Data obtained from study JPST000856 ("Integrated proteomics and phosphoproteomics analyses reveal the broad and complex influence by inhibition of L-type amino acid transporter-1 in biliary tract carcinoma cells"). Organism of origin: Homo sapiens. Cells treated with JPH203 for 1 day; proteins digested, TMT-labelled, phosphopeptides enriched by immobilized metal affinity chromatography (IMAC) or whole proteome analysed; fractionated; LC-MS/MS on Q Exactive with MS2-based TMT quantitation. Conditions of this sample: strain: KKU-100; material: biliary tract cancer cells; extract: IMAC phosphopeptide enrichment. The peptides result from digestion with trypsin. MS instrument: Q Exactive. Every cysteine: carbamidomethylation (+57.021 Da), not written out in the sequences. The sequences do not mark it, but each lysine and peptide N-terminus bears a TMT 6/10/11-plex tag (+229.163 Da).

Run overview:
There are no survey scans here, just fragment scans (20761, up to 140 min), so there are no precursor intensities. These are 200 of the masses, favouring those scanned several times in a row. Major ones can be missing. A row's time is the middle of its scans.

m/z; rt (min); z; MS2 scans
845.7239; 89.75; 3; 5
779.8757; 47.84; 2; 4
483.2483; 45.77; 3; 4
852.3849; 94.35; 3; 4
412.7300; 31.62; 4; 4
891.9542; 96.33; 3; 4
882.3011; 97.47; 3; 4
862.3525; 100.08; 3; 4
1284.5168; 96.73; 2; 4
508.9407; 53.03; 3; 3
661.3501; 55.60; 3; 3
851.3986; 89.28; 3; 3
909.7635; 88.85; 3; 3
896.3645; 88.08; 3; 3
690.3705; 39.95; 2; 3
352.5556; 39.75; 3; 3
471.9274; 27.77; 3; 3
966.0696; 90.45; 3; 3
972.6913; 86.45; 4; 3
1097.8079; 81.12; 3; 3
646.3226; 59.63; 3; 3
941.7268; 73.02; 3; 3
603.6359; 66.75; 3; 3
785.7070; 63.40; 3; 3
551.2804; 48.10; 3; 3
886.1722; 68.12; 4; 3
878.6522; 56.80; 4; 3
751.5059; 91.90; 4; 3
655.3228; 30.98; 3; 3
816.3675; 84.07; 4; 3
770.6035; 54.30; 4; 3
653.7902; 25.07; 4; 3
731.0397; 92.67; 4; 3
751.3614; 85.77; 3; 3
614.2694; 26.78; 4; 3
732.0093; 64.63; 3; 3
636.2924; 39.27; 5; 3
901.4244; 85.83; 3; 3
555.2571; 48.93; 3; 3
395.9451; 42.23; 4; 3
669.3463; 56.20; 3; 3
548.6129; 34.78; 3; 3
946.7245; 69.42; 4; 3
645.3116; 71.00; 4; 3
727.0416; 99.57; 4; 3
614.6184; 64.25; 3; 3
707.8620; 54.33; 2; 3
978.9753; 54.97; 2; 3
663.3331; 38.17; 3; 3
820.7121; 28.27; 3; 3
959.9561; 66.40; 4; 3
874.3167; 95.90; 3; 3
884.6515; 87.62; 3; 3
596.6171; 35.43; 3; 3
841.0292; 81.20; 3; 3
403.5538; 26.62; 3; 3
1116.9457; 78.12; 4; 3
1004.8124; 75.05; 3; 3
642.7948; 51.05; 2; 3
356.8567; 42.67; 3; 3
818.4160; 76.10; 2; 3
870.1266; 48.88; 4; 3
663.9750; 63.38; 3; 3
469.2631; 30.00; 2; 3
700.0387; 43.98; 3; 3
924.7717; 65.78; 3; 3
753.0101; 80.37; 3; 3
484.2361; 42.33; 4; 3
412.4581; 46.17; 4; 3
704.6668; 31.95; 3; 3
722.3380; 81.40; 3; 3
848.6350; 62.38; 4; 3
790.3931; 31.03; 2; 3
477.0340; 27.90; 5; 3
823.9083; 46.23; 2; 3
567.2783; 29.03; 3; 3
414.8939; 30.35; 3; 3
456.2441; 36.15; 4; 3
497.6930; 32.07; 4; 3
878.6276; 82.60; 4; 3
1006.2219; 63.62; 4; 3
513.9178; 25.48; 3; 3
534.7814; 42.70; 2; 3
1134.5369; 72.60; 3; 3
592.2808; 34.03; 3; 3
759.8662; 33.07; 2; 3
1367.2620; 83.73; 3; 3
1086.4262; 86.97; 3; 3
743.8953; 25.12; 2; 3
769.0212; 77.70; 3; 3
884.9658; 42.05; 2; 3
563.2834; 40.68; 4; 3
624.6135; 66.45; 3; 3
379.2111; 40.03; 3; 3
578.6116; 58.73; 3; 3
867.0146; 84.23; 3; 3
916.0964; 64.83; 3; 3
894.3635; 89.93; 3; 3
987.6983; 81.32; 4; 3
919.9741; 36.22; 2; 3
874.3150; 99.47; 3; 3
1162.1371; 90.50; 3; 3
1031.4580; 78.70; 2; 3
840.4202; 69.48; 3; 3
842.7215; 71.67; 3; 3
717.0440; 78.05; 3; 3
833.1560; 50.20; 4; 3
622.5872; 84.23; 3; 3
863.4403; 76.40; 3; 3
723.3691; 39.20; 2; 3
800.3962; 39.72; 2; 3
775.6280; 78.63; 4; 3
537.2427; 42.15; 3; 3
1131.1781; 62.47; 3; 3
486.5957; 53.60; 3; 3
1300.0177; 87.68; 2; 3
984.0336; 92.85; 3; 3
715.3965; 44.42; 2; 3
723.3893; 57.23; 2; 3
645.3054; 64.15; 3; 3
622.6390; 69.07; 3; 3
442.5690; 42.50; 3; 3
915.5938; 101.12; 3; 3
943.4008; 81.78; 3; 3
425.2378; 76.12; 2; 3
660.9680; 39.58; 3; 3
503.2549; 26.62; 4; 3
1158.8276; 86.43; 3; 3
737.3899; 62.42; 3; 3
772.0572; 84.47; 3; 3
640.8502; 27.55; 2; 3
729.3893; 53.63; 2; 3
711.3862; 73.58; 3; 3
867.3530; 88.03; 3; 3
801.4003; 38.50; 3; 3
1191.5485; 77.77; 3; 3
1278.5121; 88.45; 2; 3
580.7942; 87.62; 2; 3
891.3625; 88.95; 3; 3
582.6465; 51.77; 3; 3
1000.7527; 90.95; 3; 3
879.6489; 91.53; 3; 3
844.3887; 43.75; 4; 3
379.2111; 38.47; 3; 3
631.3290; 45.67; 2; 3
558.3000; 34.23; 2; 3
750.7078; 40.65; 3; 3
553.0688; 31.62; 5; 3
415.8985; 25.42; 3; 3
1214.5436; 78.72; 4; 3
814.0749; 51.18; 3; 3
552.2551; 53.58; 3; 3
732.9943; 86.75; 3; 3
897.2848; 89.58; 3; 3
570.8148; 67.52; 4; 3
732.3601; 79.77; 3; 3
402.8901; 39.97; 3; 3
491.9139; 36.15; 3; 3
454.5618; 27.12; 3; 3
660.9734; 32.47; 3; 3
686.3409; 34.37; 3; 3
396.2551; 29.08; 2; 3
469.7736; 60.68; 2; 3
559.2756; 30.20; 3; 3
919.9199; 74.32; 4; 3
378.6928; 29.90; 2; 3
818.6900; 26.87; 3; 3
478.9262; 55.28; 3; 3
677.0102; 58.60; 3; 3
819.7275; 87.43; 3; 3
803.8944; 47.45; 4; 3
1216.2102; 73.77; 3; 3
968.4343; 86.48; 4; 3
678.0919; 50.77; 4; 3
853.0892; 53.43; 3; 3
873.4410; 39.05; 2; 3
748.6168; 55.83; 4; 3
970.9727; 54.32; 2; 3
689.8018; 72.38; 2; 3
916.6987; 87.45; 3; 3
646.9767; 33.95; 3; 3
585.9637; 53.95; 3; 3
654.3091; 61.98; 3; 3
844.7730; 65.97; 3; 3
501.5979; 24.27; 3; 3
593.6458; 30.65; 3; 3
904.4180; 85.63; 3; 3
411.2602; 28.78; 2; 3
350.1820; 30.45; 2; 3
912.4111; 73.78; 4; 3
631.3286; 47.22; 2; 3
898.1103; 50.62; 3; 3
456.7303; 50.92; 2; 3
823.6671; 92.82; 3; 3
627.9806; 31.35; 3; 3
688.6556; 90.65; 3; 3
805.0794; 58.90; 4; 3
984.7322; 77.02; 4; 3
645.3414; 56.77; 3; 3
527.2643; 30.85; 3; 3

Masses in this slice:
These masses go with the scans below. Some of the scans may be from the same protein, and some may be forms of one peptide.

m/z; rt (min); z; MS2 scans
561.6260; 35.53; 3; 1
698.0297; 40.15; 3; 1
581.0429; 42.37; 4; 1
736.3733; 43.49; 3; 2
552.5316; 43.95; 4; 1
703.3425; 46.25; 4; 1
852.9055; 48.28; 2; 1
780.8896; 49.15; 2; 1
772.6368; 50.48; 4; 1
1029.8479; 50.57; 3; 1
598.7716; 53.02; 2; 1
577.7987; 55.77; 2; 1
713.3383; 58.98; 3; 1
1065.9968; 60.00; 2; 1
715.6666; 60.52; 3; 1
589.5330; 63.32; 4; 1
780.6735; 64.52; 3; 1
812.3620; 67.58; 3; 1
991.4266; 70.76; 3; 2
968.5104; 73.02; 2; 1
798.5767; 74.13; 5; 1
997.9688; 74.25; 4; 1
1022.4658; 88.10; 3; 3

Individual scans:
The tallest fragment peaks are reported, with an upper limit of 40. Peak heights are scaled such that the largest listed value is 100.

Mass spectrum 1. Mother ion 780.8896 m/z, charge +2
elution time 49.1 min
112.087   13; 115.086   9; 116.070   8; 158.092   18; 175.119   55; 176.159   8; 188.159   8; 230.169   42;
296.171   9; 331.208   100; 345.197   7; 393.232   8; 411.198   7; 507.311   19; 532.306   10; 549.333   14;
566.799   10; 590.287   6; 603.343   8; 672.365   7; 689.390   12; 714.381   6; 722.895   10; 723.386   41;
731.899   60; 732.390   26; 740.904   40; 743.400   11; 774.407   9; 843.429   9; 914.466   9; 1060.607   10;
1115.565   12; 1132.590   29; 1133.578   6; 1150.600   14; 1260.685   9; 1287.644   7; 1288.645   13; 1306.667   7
Peak labels:
331.208 → y3
731.899 → parent-H3PO4²⁺
175.119 → y1
230.169 → whole tag
1132.590 → b9-H3PO4
158.092 → y1-NH3
549.333 → b2
112.087 → imm(R-NH3)
689.390 → b4-H3PO4
566.799 → b9-H3PO4²⁺
532.306 → b2-NH3
914.466 → y10-H3PO4
843.429 → y9-H3PO4
774.407 → y8
393.232 → b1
603.343 → b3-NH3
590.287 → y6
Leading candidate: YRAS[+79.9663]ALGSDGVR (99%)
Protein: Isoform 3 of Unconventional myosin-Ic (MYO1C, O00159-3)

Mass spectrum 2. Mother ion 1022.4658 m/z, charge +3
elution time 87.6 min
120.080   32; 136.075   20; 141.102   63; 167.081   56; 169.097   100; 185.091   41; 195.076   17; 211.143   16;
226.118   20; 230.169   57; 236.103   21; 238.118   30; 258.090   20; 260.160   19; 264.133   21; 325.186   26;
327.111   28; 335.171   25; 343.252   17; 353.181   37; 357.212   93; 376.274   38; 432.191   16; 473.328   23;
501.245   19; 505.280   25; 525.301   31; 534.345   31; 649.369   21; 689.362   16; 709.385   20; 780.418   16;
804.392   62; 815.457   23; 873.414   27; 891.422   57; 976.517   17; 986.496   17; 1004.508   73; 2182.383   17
Peak labels:
357.212 → y4
1004.508 → b8
804.392 → b6
891.422 → b7
230.169 → whole tag
353.181 → int PAPS
525.301 → y6
873.414 → b7-H2O
505.280 → b3
226.118 → int PAG
709.385 → y8
260.160 → y3
976.517 → a8
986.496 → b8-H2O
780.418 → y9
432.191 → int CSLA
689.362 → b5
Leading candidate: STSPSDSLPCSLAGS[+79.9663]PAPS[+79.9663]PAPSPAPAGL (50%) / STSPSDSLPCS[+79.9663]LAGSPAPS[+79.9663]PAPSPAPAGL (20%) / STSPSDSLPCS[+79.9663]LAGS[+79.9663]PAPSPAPSPAPAGL (10%)
Protein: Krueppel-like factor 16 (KLF16, Q9BXK1)

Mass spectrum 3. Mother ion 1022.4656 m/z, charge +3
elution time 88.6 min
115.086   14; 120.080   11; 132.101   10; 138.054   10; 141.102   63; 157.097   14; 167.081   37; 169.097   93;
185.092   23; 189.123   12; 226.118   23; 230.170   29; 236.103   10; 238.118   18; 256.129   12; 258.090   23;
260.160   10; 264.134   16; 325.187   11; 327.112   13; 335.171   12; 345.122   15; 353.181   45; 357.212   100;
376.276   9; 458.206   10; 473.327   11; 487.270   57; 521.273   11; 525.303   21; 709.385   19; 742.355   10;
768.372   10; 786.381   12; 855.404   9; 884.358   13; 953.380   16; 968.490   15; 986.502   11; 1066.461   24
Peak labels:
357.212 → y4
487.270 → b3-H3PO4
353.181 → int SPAP
230.170 → whole tag
1066.461 → b8-H2O
226.118 → int PAG
525.303 → y6
709.385 → y8
238.118 → int SPA-H2O
953.380 → b7-H2O
345.122 → int PCS
884.358 → b6
327.112 → int PCS-H2O
256.129 → int SPA
786.381 → b6-H3PO4
189.123 → y2
986.502 → b8-H3PO4
521.273 → int PAPSPA
458.206 → int SLPC
132.101 → y1
260.160 → y3
Leading candidate: STS[+79.9663]PSDSLPCSLAGSPAPS[+79.9663]PAPSPAPAGL (40%) / STS[+79.9663]PSDSLPCSLAGS[+79.9663]PAPSPAPSPAPAGL (10%) / STS[+79.9663]PSDS[+79.9663]LPCSLAGSPAPSPAPSPAPAGL (10%) / ST[+79.9663]SPSDSLPCSLAGSPAPS[+79.9663]PAPSPAPAGL (10%)
Protein: Krueppel-like factor 16 (KLF16, Q9BXK1), if the peptide is right

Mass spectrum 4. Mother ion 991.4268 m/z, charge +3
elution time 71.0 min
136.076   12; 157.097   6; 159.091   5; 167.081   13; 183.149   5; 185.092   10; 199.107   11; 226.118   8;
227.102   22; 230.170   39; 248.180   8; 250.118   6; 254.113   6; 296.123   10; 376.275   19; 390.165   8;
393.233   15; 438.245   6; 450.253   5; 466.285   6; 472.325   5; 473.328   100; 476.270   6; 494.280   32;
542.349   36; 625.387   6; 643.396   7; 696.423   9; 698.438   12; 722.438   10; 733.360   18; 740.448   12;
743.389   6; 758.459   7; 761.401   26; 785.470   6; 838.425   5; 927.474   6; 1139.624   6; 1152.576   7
Peak labels:
473.328 → y2
230.170 → whole tag
542.349 → y3-H3PO4
494.280 → b2
761.401 → b5-H2O
227.102 → int PE
376.275 → y1
393.233 → b1
167.081 → int SP-H2O
136.076 → imm(Y)
740.448 → y5-H3PO4
199.107 → int TP
185.092 → int SP
390.165 → int PEY
643.396 → y4-H3PO4
157.097 → int SP-CO
466.285 → a2
476.270 → b2-H2O
838.425 → y5
Leading candidate: YTPTSPS[+79.9663]Y[+79.9663]SPSSPEYTPTS[+79.9663]PK (55%) / YTPTS[+79.9663]PSY[+79.9663]SPSSPEYTPT[+79.9663]SPK (5%) / YTPTS[+79.9663]PS[+79.9663]YSPSSPEYTPT[+79.9663]SPK (5%)
Protein: DNA-directed RNA polymerase II subunit RPB1 (POLR2A, P24928), if the peptide is right

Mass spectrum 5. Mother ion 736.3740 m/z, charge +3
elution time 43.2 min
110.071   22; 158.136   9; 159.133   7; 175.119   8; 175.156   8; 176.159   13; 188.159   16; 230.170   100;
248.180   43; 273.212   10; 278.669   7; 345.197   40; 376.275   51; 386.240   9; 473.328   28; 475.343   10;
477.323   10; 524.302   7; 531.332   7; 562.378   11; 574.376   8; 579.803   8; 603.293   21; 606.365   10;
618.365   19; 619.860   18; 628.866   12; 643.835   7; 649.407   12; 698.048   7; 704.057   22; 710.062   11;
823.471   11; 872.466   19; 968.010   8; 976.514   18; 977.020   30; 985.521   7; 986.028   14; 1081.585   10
Peak labels:
230.170 → whole tag
376.275 → y1
345.197 → b1
649.407 → y4
823.471 → y6
562.378 → y3
475.343 → y2
386.240 → b3-H3PO4²⁺
579.803 → b6-H3PO4²⁺
643.835 → b7-H3PO4²⁺
Leading candidate: DKS[+79.9663]EEEQSSSSVK (80%)
Protein: Heterogeneous nuclear ribonucleoproteins C1/C2 (HNRNPC, P07910), if the peptide is right

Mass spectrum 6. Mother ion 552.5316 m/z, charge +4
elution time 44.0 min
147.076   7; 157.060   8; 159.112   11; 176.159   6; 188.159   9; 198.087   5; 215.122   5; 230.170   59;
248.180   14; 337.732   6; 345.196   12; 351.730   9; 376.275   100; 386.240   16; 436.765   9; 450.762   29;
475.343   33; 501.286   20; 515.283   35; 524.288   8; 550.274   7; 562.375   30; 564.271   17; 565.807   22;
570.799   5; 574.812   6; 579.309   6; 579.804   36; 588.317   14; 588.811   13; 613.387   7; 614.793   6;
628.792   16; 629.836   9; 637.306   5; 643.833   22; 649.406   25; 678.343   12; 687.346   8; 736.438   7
Peak labels:
376.275 → y1
230.170 → whole tag
579.804 → b6-H3PO4²⁺
515.283 → b5-H3PO4²⁺
475.343 → y2
562.375 → y3
450.762 → b4-H3PO4²⁺
649.406 → y4
643.833 → b7-H3PO4²⁺
564.271 → b5²⁺
628.792 → b6²⁺
386.240 → b3-H3PO4²⁺
345.196 → b1
351.730 → b2²⁺
687.346 → b8-H3PO4²⁺
736.438 → y5
Leading candidate: DKS[+79.9663]EEEQSSSSVK (99%)
Protein: Heterogeneous nuclear ribonucleoproteins C1/C2 (HNRNPC, P07910)

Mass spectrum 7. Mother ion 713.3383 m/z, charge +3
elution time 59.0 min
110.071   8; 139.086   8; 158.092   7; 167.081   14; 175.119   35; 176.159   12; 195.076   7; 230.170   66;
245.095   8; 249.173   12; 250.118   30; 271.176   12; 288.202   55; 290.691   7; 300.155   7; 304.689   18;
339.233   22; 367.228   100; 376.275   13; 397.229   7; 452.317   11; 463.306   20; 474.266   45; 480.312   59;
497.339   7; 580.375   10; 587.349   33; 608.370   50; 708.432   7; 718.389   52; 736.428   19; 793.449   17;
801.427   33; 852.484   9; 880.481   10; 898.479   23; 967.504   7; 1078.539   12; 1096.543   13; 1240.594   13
Peak labels:
367.228 → b1
230.170 → whole tag
480.312 → b2
288.202 → y2
718.389 → y6
608.370 → b3
474.266 → y4
175.119 → y1
587.349 → y5
801.427 → y7-CH4SO
898.479 → y8-CH4SO
339.233 → a1
736.428 → b4
304.689 → b3²⁺
793.449 → b5
271.176 → y2-NH3
1078.539 → b8-H3PO4
452.317 → a2
580.375 → a3
880.481 → b6
852.484 → a6
245.095 → int PM[+15.9949]
110.071 → imm(H)
158.092 → y1-NH3
397.229 → b5²⁺
300.155 → int IGE
708.432 → a4
Leading candidate: HLQQGSES[+79.9663]PM[+15.9949]MIGELR (95%)
Protein: Ubiquitin carboxyl-terminal hydrolase 24 (USP24, Q9UPU5)

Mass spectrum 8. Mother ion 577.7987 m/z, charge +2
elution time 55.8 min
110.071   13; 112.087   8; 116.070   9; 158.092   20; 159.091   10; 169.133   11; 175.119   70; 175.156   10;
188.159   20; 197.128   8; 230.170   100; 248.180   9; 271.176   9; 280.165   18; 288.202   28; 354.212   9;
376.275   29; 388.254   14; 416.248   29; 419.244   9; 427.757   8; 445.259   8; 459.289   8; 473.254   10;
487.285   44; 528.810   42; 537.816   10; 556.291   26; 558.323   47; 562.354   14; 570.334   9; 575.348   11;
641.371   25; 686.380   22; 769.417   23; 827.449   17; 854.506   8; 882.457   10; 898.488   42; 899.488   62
Peak labels:
230.170 → whole tag
175.119 → y1
558.323 → b3
487.285 → b2
528.810 → parent-H3PO4²⁺
416.248 → b1
288.202 → y2
641.371 → y6-H3PO4
769.417 → b5-H3PO4
686.380 → b4
158.092 → y1-NH3
388.254 → a1
159.091 → imm(W)
570.334 → y5-H3PO4
271.176 → y2-NH3
112.087 → imm(R-NH3)
459.289 → a2
Leading candidate: WAAQT[+79.9663]IR (99%)
Protein: Isoform 3 of Unconventional myosin-Ic (MYO1C, O00159-3) (or a close relative)

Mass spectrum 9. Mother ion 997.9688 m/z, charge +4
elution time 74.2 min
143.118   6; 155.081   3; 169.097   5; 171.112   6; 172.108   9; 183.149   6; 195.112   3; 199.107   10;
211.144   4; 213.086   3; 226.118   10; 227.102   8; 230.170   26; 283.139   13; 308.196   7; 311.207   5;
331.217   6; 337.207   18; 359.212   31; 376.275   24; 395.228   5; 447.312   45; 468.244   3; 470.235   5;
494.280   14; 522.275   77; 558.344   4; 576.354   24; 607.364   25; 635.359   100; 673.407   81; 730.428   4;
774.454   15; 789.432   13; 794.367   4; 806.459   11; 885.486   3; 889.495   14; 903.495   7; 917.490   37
Peak labels:
635.359 → b3
673.407 → y4
522.275 → b2
447.312 → y2
917.490 → b6
359.212 → b1
230.170 → whole tag
607.364 → a3
576.354 → y3
376.275 → y1
337.207 → y4²⁺
774.454 → y5
494.280 → a2
889.495 → a6
789.432 → b5
283.139 → int PGQ
199.107 → int PT
226.118 → int QP
227.102 → int EP
308.196 → int PPL
903.495 → y6
331.217 → a1
143.118 → int GL-CO
183.149 → int IP-CO
171.112 → int GL
169.097 → int PA
395.228 → int PPLS
558.344 → y3-H2O
211.144 → int IP
195.112 → int PP
155.081 → int PG
468.244 → int PAGLE
885.486 → y6-H2O
Leading candidate: EYIPGQPPLSQSSDSS[+79.9663]PTRNS[+79.9663]EPAGLETPEAK selected as M+1 (10%) / EYIPGQPPLS[+79.9663]QSSDSS[+79.9663]PTRNSEPAGLETPEAK selected as M+1 (10%) / EYIPGQPPLSQSSDS[+79.9663]S[+79.9663]PTRNSEPAGLETPEAK selected as M+1 (10%) / EYIPGQPPLSQSS[+79.9663]DSS[+79.9663]PTRNSEPAGLETPEAK selected as M+1 (10%)
Protein: Bifunctional glutamate/proline--tRNA ligase (EPRS1, P07814), if the peptide is right

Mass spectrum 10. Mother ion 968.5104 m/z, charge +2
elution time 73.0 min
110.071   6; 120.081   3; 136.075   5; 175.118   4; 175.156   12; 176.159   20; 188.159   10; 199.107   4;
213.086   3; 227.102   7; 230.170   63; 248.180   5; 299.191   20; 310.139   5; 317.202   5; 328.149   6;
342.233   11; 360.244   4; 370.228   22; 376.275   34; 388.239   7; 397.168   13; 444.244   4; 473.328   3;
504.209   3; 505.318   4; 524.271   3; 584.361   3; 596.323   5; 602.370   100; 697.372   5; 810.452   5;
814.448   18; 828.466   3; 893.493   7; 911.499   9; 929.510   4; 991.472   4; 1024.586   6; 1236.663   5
Peak labels:
602.370 → y3
230.170 → whole tag
376.275 → y1
370.228 → b2-H3PO4
814.448 → y5
397.168 → b1
911.499 → b7-H3PO4
227.102 → int PE
1024.586 → b8-H3PO4
328.149 → int PET
596.323 → b4-H3PO4
310.139 → int PDP
810.452 → b6-H3PO4
697.372 → b5-H3PO4
1236.663 → b10-H3PO4
199.107 → int PE-CO
505.318 → y2
991.472 → b7-H2O
584.361 → y3-H2O
213.086 → int PD
Leading candidate: S[+79.9663]APETLTLPDPEK (75%) / SAPETLT[+79.9663]LPDPEK (15%) / SAPET[+79.9663]LTLPDPEK (10%)
Protein: Cytoplasmic phosphatidylinositol transfer protein 1 (PITPNC1, Q9UKF7)

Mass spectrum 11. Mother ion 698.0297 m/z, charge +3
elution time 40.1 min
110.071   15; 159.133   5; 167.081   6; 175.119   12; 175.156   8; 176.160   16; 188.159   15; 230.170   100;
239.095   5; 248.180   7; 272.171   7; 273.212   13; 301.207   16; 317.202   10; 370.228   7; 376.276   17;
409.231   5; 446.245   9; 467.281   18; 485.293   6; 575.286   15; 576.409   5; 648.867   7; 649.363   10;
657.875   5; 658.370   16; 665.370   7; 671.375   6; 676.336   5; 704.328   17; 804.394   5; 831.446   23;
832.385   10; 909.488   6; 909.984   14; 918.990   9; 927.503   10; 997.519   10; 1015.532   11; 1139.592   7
Peak labels:
230.170 → whole tag
376.276 → y1
704.328 → b4
575.286 → b3
317.202 → b1
832.385 → b5
446.245 → b2
665.370 → parent-H3PO4³⁺
676.336 → a4
804.394 → a5
Leading candidate: SEEEQSSSS[+79.9663]VKK (25%) / SEEEQSS[+79.9663]SSVKK (25%) / SEEEQSSS[+79.9663]SVKK (25%) / SEEEQS[+79.9663]SSSVKK (20%)
Protein: Heterogeneous nuclear ribonucleoproteins C1/C2 (HNRNPC, P07910)

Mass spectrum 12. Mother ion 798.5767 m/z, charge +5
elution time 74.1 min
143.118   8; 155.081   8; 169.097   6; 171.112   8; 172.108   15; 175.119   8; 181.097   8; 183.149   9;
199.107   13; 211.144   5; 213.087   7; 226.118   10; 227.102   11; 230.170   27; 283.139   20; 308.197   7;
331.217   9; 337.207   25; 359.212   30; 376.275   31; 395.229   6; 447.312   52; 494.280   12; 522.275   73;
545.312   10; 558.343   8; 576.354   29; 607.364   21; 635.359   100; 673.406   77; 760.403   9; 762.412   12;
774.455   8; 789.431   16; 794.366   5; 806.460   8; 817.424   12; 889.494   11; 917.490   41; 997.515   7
Peak labels:
635.359 → b3
673.406 → y4
522.275 → b2
447.312 → y2
917.490 → b6
376.275 → y1
359.212 → b1
576.354 → y3
230.170 → whole tag
337.207 → y4²⁺
607.364 → a3
283.139 → int PGQ
789.431 → b5
199.107 → int PT
494.280 → a2
227.102 → int EP
889.494 → a6
226.118 → int QP
183.149 → int IP-CO
331.217 → a1
171.112 → int GL
774.455 → y5
558.343 → y3-H2O
155.081 → int PG
143.118 → int GL-CO
181.097 → int PT-H2O
997.515 → b7-NH3
308.197 → int PPL
169.097 → int PA
211.144 → int IP
Leading candidate: EYIPGQPPLS[+79.9663]QSSDSS[+79.9663]PTRNSEPAGLETPEAK selected as M+1 (10%) / EYIPGQPPLSQSSDSS[+79.9663]PTRNS[+79.9663]EPAGLETPEAK selected as M+1 (10%) / EYIPGQPPLSQSSDS[+79.9663]S[+79.9663]PTRNSEPAGLETPEAK selected as M+1 (10%) / EYIPGQPPLSQSS[+79.9663]DSS[+79.9663]PTRNSEPAGLETPEAK selected as M+1 (10%)
Protein: Bifunctional glutamate/proline--tRNA ligase (EPRS1, P07814), if the peptide is right

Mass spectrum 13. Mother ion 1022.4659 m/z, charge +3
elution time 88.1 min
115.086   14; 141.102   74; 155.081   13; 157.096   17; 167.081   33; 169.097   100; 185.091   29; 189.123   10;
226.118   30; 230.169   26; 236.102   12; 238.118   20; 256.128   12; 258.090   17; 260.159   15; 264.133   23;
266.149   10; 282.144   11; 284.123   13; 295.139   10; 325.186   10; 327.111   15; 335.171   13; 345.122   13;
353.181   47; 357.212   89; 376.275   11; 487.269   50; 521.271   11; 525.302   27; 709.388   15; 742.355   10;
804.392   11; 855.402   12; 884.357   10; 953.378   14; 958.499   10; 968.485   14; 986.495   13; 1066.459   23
Peak labels:
357.212 → y4
487.269 → b3-H3PO4
353.181 → int SPAP
226.118 → int PAG
525.302 → y6
230.169 → whole tag
1066.459 → b8-H2O
264.133 → int PSP-H2O
238.118 → int SPA-H2O
327.111 → int PCS-H2O
260.159 → y3
709.388 → y8
953.378 → b7-H2O
986.495 → b8-H3PO4
345.122 → int PCS
256.128 → int SPA
521.271 → int PAPSPA
282.144 → int PSP
884.357 → b6
266.149 → int PAP
189.123 → y2
Leading candidate: STS[+79.9663]PSDSLPCSLAGSPAPS[+79.9663]PAPSPAPAGL (45%) / STS[+79.9663]PSDSLPCSLAGS[+79.9663]PAPSPAPSPAPAGL (10%) / ST[+79.9663]SPSDSLPCSLAGSPAPS[+79.9663]PAPSPAPAGL (10%) / STS[+79.9663]PSDSLPCSLAGSPAPSPAPS[+79.9663]PAPAGL (5%)
Protein: Krueppel-like factor 16 (KLF16, Q9BXK1), if the peptide is right

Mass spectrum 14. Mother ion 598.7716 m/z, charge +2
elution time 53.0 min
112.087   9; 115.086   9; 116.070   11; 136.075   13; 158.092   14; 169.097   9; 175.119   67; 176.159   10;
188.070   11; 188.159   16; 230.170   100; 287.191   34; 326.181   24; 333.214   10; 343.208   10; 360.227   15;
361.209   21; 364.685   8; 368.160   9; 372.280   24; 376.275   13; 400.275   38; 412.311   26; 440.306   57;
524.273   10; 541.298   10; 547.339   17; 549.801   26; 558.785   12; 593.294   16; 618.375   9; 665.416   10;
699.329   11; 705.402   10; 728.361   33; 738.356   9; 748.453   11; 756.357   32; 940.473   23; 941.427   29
Peak labels:
230.170 → whole tag
175.119 → y1
756.357 → b4-H3PO4
326.181 → y3-NH3
361.209 → b1
593.294 → b3-H3PO4
158.092 → y1-NH3
136.075 → imm(Y)
333.214 → a1
343.208 → y3
524.273 → b2
738.356 → y6-H3PO4
112.087 → imm(R-NH3)
Leading candidate: MYS[+79.9663]YPAR (99%)
Protein: Heterogeneous nuclear ribonucleoproteins C1/C2 (HNRNPC, P07910)

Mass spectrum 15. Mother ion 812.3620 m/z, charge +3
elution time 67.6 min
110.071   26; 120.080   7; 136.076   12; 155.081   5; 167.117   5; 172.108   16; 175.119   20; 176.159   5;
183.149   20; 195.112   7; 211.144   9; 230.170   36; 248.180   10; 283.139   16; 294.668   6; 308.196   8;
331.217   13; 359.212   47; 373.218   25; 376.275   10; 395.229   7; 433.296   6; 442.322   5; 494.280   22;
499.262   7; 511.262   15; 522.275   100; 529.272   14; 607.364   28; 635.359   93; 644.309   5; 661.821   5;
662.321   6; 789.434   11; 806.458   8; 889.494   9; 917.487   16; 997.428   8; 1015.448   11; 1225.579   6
Peak labels:
522.275 → b2
635.359 → b3
359.212 → b1
230.170 → whole tag
607.364 → a3
373.218 → y3
494.280 → a2
183.149 → int IP-CO
175.119 → y1
283.139 → int PGQ
917.487 → b6
529.272 → y5-H3PO4
331.217 → a1
136.076 → imm(Y)
789.434 → b5
889.494 → a6
211.144 → int IP
308.196 → int PPL
395.229 → int PPLS
195.112 → int PP
155.081 → int PG
167.117 → int PP-CO
Leading candidate: EYIPGQPPLSQSS[+79.9663]DSS[+79.9663]PTR (30%) / EYIPGQPPLSQS[+79.9663]SDSS[+79.9663]PTR (25%) / EYIPGQPPLS[+79.9663]QSSDSS[+79.9663]PTR (20%) / EYIPGQPPLSQSS[+79.9663]DS[+79.9663]SPTR (5%)
Protein: Bifunctional glutamate/proline--tRNA ligase (EPRS1, P07814)

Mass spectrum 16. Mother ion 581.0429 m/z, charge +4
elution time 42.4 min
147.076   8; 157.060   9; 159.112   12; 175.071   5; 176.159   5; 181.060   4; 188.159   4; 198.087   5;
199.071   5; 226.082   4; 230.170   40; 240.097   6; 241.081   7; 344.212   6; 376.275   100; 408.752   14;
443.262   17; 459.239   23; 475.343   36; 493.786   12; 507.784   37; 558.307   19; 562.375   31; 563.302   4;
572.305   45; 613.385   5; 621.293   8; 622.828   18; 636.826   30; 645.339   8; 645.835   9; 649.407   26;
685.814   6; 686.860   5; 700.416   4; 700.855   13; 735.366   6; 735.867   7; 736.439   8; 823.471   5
Compared with scan 6, the neutral mass is about 114.05 Da heavier. The peaks in common include scan 6's y1, y2, y3, y4 and y5. Shifted by that mass, divided by the ion's charge: scan 6's b1 to 459.239 (b2 here), b2²⁺ to 408.752 (b3²⁺ here), b5²⁺ to 621.293 (b6²⁺ here), b6²⁺ to 685.814 (b7²⁺ here).
Peak labels:
376.275 → y1
572.305 → b6-H3PO4²⁺
230.170 → whole tag
507.784 → b5-H3PO4²⁺
475.343 → y2
562.375 → y3
636.826 → b7-H3PO4²⁺
649.407 → y4
459.239 → b2
443.262 → b4-H3PO4²⁺
408.752 → b3²⁺
700.855 → b8-H3PO4²⁺
157.060 → int SS-H2O
736.439 → y5
621.293 → b6²⁺
147.076 → int SS-CO
344.212 → b1
685.814 → b7²⁺
823.471 → y6
175.071 → int SS
Leading candidate: NDKS[+79.9663]EEEQSSSSVK (99%)
Protein: Heterogeneous nuclear ribonucleoproteins C1/C2 (HNRNPC, P07910)

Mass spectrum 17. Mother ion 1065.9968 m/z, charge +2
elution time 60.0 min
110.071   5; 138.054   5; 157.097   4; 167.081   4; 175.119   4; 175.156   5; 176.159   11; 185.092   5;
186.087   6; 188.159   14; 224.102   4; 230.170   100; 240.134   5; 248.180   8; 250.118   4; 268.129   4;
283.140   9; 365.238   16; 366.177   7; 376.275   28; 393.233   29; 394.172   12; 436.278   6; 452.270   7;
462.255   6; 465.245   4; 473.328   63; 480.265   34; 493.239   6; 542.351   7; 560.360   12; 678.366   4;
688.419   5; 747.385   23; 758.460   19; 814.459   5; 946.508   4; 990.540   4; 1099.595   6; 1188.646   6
Peak labels:
230.170 → whole tag
473.328 → y2
480.265 → b2
393.233 → b1
376.275 → y1
747.385 → b5-H3PO4
758.460 → y5
365.238 → a1
560.360 → y3
542.351 → y3-H2O
452.270 → a2
462.255 → b2-H2O
1188.646 → y9-H3PO4
185.092 → int SP
678.366 → b4
167.081 → int SP-H2O
157.097 → int SP-CO
990.540 → y7-H3PO4
Leading candidate: YSPTS[+79.9663]PTYS[+79.9663]PTSPK (90%) / YSPTS[+79.9663]PT[+79.9663]YSPTSPK (10%)
Protein: DNA-directed RNA polymerase II subunit RPB1 (POLR2A, P24928)

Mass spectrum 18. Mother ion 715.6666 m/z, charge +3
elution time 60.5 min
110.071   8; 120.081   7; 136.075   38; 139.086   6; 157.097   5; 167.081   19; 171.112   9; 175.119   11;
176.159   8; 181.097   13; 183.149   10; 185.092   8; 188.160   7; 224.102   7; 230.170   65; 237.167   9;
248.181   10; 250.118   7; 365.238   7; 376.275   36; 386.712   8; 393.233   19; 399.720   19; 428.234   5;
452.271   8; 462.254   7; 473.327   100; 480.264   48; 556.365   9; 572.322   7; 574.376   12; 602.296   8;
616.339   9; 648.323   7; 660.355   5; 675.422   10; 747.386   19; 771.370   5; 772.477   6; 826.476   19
Peak labels:
473.327 → y2
230.170 → whole tag
480.264 → b2
136.075 → imm(Y)
376.275 → y1
747.386 → b5-H3PO4
393.233 → b1
167.081 → int SP-H2O
574.376 → y3
675.422 → y4
556.365 → y3-H2O
237.167 → y2²⁺
602.296 → y8²⁺
452.271 → a2
185.092 → int SP
462.254 → b2-H2O
365.238 → a1
772.477 → y5
660.355 → b4-H2O
157.097 → int SP-CO
Leading candidate: YSPTS[+79.9663]PTYS[+79.9663]PTTPK (55%) / YSPT[+79.9663]SPTYS[+79.9663]PTTPK (15%) / YSPTS[+79.9663]PT[+79.9663]YSPTTPK (5%)
Protein: DNA-directed RNA polymerase II subunit RPB1 (POLR2A, P24928), if the peptide is right

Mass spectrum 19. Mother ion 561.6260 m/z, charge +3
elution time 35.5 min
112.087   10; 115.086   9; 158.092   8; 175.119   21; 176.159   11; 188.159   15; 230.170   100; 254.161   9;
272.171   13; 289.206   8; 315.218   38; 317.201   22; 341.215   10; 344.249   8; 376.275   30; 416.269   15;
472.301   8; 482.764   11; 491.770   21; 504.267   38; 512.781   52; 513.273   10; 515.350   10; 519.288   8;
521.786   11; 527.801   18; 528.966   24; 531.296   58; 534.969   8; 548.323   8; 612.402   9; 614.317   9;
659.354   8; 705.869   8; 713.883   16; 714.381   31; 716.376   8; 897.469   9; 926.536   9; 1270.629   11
Peak labels:
230.170 → whole tag
531.296 → b3
315.218 → y3²⁺
376.275 → y1
528.966 → parent-H3PO4³⁺
317.201 → b1
527.801 → y9-H3PO4²⁺
416.269 → b2
112.087 → imm(R-NH3)
515.350 → y2-NH3
612.402 → y3-NH3
926.536 → y8-H3PO4
289.206 → a1
659.354 → b4
716.376 → b5
Leading candidate: SVDQGGGGS[+79.9663]PRK (99%)
Protein: Ubiquitin carboxyl-terminal hydrolase 24 (USP24, Q9UPU5)

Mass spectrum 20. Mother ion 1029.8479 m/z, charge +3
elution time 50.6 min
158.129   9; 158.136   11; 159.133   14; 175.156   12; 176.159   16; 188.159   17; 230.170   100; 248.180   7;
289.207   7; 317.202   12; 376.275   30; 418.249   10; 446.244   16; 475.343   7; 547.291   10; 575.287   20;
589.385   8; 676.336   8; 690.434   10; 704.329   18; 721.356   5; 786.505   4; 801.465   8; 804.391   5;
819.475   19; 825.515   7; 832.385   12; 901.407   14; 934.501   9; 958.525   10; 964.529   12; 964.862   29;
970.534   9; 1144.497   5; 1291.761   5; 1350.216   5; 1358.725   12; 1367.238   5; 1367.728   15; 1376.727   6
Peak labels:
230.170 → whole tag
376.275 → y1
575.287 → b3
819.475 → y5
704.329 → b4
446.244 → b2
901.407 → b6-H3PO4
317.202 → b1
832.385 → b5
418.249 → a2
547.291 → a3
690.434 → y4
934.501 → y6
801.465 → y5-H2O
676.336 → a4
589.385 → y3
289.207 → a1
475.343 → y2
804.391 → a5
1291.761 → y7
Leading candidate: SEEEQS[+79.9663]SS[+79.9663]SVKKDETNVK (25%) / SEEEQS[+79.9663]SSS[+79.9663]VKKDETNVK (25%) / SEEEQS[+79.9663]S[+79.9663]SSVKKDETNVK (20%) / SEEEQSS[+79.9663]S[+79.9663]SVKKDETNVK (10%)
Protein: Heterogeneous nuclear ribonucleoproteins C1/C2 (HNRNPC, P07910), if the peptide is right

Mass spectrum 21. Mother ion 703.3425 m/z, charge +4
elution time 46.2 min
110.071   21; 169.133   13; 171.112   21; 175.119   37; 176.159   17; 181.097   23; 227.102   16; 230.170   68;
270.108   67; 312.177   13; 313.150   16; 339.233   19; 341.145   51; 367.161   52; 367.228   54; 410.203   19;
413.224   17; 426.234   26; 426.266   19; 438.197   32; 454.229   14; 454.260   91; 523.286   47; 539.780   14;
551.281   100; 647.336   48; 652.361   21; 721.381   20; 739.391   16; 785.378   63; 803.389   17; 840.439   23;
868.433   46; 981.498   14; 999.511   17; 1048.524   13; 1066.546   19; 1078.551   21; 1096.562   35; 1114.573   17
Peak labels:
551.281 → int PPGDAL
454.260 → b2
230.170 → whole tag
270.108 → int PGD
367.228 → b1
367.161 → int PPGD
341.145 → int PGDA
647.336 → y5
868.433 → b6
175.119 → y1
1096.562 → y10-H3PO4
438.197 → int PPGDA
840.439 → a6
110.071 → imm(H)
652.361 → b4
721.381 → b5-H2O
339.233 → a1
426.266 → a2
413.224 → y3
999.511 → y9-H3PO4
803.389 → y7-H3PO4
227.102 → int EP
739.391 → b5
454.229 → int PGDAL
1048.524 → b8-H2O
312.177 → y2
Leading candidate: HSPTSEPTPPGDALPPVSS[+79.9663]PHTHR (85%) / HSPTSEPTPPGDALPPVS[+79.9663]SPHTHR (15%)
Protein: Epidermal growth factor receptor kinase substrate 8-like protein 2 (EPS8L2, Q9H6S3)

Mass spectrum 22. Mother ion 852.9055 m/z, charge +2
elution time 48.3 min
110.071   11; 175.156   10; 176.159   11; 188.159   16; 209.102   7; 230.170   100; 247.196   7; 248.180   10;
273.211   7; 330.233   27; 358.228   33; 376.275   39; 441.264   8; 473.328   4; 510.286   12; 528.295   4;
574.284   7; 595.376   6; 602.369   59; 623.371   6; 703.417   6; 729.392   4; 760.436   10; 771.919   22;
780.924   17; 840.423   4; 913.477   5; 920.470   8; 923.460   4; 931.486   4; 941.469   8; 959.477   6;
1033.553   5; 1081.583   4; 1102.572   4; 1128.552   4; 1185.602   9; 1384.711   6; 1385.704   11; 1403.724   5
Peak labels:
230.170 → whole tag
602.369 → y3
376.275 → y1
358.228 → b1
330.233 → a1
760.436 → y5
920.470 → y6
441.264 → b2-CH4SO
574.284 → b3-H3PO4
703.417 → y4
1033.553 → y7
1102.572 → y8-H3PO4
Leading candidate: QM[+15.9949]S[+79.9663]LCGTPEK (99%)
Protein: Ubiquitin carboxyl-terminal hydrolase 24 (USP24, Q9UPU5)

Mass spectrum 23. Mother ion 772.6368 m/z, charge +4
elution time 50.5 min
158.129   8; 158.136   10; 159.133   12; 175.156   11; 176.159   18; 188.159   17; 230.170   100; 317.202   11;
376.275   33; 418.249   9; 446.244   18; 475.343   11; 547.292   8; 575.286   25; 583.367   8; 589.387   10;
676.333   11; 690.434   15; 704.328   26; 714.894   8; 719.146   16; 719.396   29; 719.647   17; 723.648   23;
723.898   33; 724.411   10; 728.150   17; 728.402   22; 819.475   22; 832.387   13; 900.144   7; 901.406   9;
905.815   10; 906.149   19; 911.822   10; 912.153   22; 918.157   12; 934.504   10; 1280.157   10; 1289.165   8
Peak labels:
230.170 → whole tag
376.275 → y1
704.328 → b4
575.286 → b3
819.475 → y5
446.244 → b2
690.434 → y4
832.387 → b5
676.333 → a4
475.343 → y2
317.202 → b1
934.504 → y6
589.387 → y3
418.249 → a2
901.406 → b6-H3PO4
583.367 → y9³⁺
547.292 → a3
Leading candidate: SEEEQS[+79.9663]SS[+79.9663]SVKKDETNVK (20%) / SEEEQS[+79.9663]S[+79.9663]SSVKKDETNVK (20%) / SEEEQS[+79.9663]SSS[+79.9663]VKKDETNVK (20%) / SEEEQSSS[+79.9663]S[+79.9663]VKKDETNVK (15%)
Protein: Heterogeneous nuclear ribonucleoproteins C1/C2 (HNRNPC, P07910), if the peptide is right

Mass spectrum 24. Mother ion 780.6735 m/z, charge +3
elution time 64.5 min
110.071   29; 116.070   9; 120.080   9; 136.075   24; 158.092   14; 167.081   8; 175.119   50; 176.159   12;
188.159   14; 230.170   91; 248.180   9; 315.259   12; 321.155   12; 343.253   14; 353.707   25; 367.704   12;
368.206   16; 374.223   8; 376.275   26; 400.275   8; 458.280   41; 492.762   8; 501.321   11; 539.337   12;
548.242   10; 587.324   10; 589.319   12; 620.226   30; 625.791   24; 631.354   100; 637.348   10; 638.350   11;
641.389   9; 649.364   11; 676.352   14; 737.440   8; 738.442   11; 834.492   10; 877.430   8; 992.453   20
Peak labels:
631.354 → y5-H3PO4
230.170 → whole tag
175.119 → y1
458.280 → b2
136.075 → imm(Y)
625.791 → y10-H3PO4²⁺
992.453 → b7
676.352 → b4
158.092 → y1-NH3
343.253 → b1
315.259 → a1
589.319 → b3
321.155 → y2-NH3
877.430 → b6
Leading candidate: IDMSSNN[+0.9840]GCMRDPT[+79.9663]LYR (90%)
Protein: Bifunctional glutamate/proline--tRNA ligase (EPRS1, P07814)

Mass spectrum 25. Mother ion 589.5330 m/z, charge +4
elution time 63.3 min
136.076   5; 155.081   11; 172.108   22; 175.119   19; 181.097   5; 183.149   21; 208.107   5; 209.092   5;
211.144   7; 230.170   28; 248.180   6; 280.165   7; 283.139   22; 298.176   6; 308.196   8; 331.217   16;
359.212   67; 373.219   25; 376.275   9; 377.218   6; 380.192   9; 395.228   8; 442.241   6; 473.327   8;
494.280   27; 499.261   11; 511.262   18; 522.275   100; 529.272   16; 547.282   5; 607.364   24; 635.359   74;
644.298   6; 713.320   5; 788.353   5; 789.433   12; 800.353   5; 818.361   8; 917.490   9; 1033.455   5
Peak labels:
522.275 → b2
635.359 → b3
359.212 → b1
230.170 → whole tag
494.280 → a2
373.219 → y3
607.364 → a3
283.139 → int PGQ
183.149 → int IP-CO
175.119 → y1
331.217 → a1
529.272 → y5-H3PO4
789.433 → b5
155.081 → int PG
380.192 → int PGQP
917.490 → b6
308.196 → int PPL
818.361 → y8-H3PO4
395.228 → int PPLS
280.165 → int PLS-H2O
211.144 → int IP
644.298 → y6-H3PO4
442.241 → y4-H3PO4
298.176 → int PLS
136.076 → imm(Y)
1033.455 → y10-H3PO4
Leading candidate: EYIPGQPPLSQSSDSS[+79.9663]PTR (95%)
Protein: Bifunctional glutamate/proline--tRNA ligase (EPRS1, P07814)

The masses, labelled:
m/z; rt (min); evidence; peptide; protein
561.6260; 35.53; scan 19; SVDQGGGGS[+79.9663]PRK; USP24
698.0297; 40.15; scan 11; SEEEQSSSS[+79.9663]VKK (site uncertain); HNRNPC
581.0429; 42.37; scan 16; NDKS[+79.9663]EEEQSSSSVK; HNRNPC
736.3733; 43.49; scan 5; DKS[+79.9663]EEEQSSSSVK (uncertain); HNRNPC, if the peptide is right
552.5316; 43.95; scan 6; DKS[+79.9663]EEEQSSSSVK; HNRNPC
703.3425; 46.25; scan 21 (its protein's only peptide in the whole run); HSPTSEPTPPGDALPPVSS[+79.9663]PHTHR (site uncertain); EPS8L2 (rests on one peptide)
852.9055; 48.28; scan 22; QM[+15.9949]S[+79.9663]LCGTPEK; USP24
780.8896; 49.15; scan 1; YRAS[+79.9663]ALGSDGVR; MYO1C
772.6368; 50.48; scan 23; SEEEQS[+79.9663]SS[+79.9663]SVKKDETNVK (only a guess); HNRNPC, if the peptide is right
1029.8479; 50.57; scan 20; SEEEQS[+79.9663]SS[+79.9663]SVKKDETNVK (only a guess); HNRNPC, if the peptide is right
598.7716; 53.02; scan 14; MYS[+79.9663]YPAR; HNRNPC
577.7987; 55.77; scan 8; WAAQT[+79.9663]IR; MYO1C (or a close relative)
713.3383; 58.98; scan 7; HLQQGSES[+79.9663]PM[+15.9949]MIGELR; USP24
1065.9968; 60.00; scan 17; YSPTS[+79.9663]PTYS[+79.9663]PTSPK (site uncertain); POLR2A
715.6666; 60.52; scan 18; YSPTS[+79.9663]PTYS[+79.9663]PTTPK (uncertain); POLR2A, if the peptide is right
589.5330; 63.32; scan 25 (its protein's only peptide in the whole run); EYIPGQPPLSQSSDSS[+79.9663]PTR; EPRS1 (rests on one peptide)
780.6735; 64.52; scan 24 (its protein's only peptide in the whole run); IDMSSNN[+0.9840]GCMRDPT[+79.9663]LYR; EPRS1 (rests on one peptide)
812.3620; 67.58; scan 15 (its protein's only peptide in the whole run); EYIPGQPPLSQSS[+79.9663]DSS[+79.9663]PTR (site uncertain); EPRS1 (rests on one peptide)
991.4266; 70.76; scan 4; YTPTSPS[+79.9663]Y[+79.9663]SPSSPEYTPTS[+79.9663]PK (uncertain); POLR2A, if the peptide is right
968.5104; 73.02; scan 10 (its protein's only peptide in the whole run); S[+79.9663]APETLTLPDPEK (site uncertain); PITPNC1 (rests on one peptide)
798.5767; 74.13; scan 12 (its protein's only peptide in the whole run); EYIPGQPPLS[+79.9663]QSSDSS[+79.9663]PTRNSEPAGLETPEAK selected as M+1 (only a guess); EPRS1, if the peptide is right (rests on one peptide)
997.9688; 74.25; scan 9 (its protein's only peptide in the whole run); EYIPGQPPLSQSSDSS[+79.9663]PTRNS[+79.9663]EPAGLETPEAK selected as M+1 (only a guess); EPRS1, if the peptide is right (rests on one peptide)
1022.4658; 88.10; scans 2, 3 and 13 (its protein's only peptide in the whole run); STSPSDSLPCSLAGS[+79.9663]PAPS[+79.9663]PAPSPAPAGL (site uncertain); KLF16 (rests on one peptide)

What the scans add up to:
- Scans 1 and 8: 2 peptides of Isoform 3 of Unconventional myosin-Ic (MYO1C, O00159-3). These scans cover residues 3-14 and 763-769 of its 1044 residues. 1 of the peptides could also come from a close relative.
- Scans 6, 11, 14 and 16: 4 peptides of Heterogeneous nuclear ribonucleoproteins C1/C2 (HNRNPC, P07910). These scans cover residues 136-142 and 230-244 of its 306 residues. Scans 5, 20 and 23 may belong here too.
- Scans 7, 19 and 22: 3 peptides of Ubiquitin carboxyl-terminal hydrolase 24 (USP24, Q9UPU5). These scans cover residues 1283-1292, 1935-1946 and 2597-2612 of its 2620 residues.
- Scans 15, 24 and 25: 2 peptides of Bifunctional glutamate/proline--tRNA ligase (EPRS1, P07814). These scans cover residues 342-358 and 871-889 of its 1512 residues. Scans 9 and 12 may belong here too.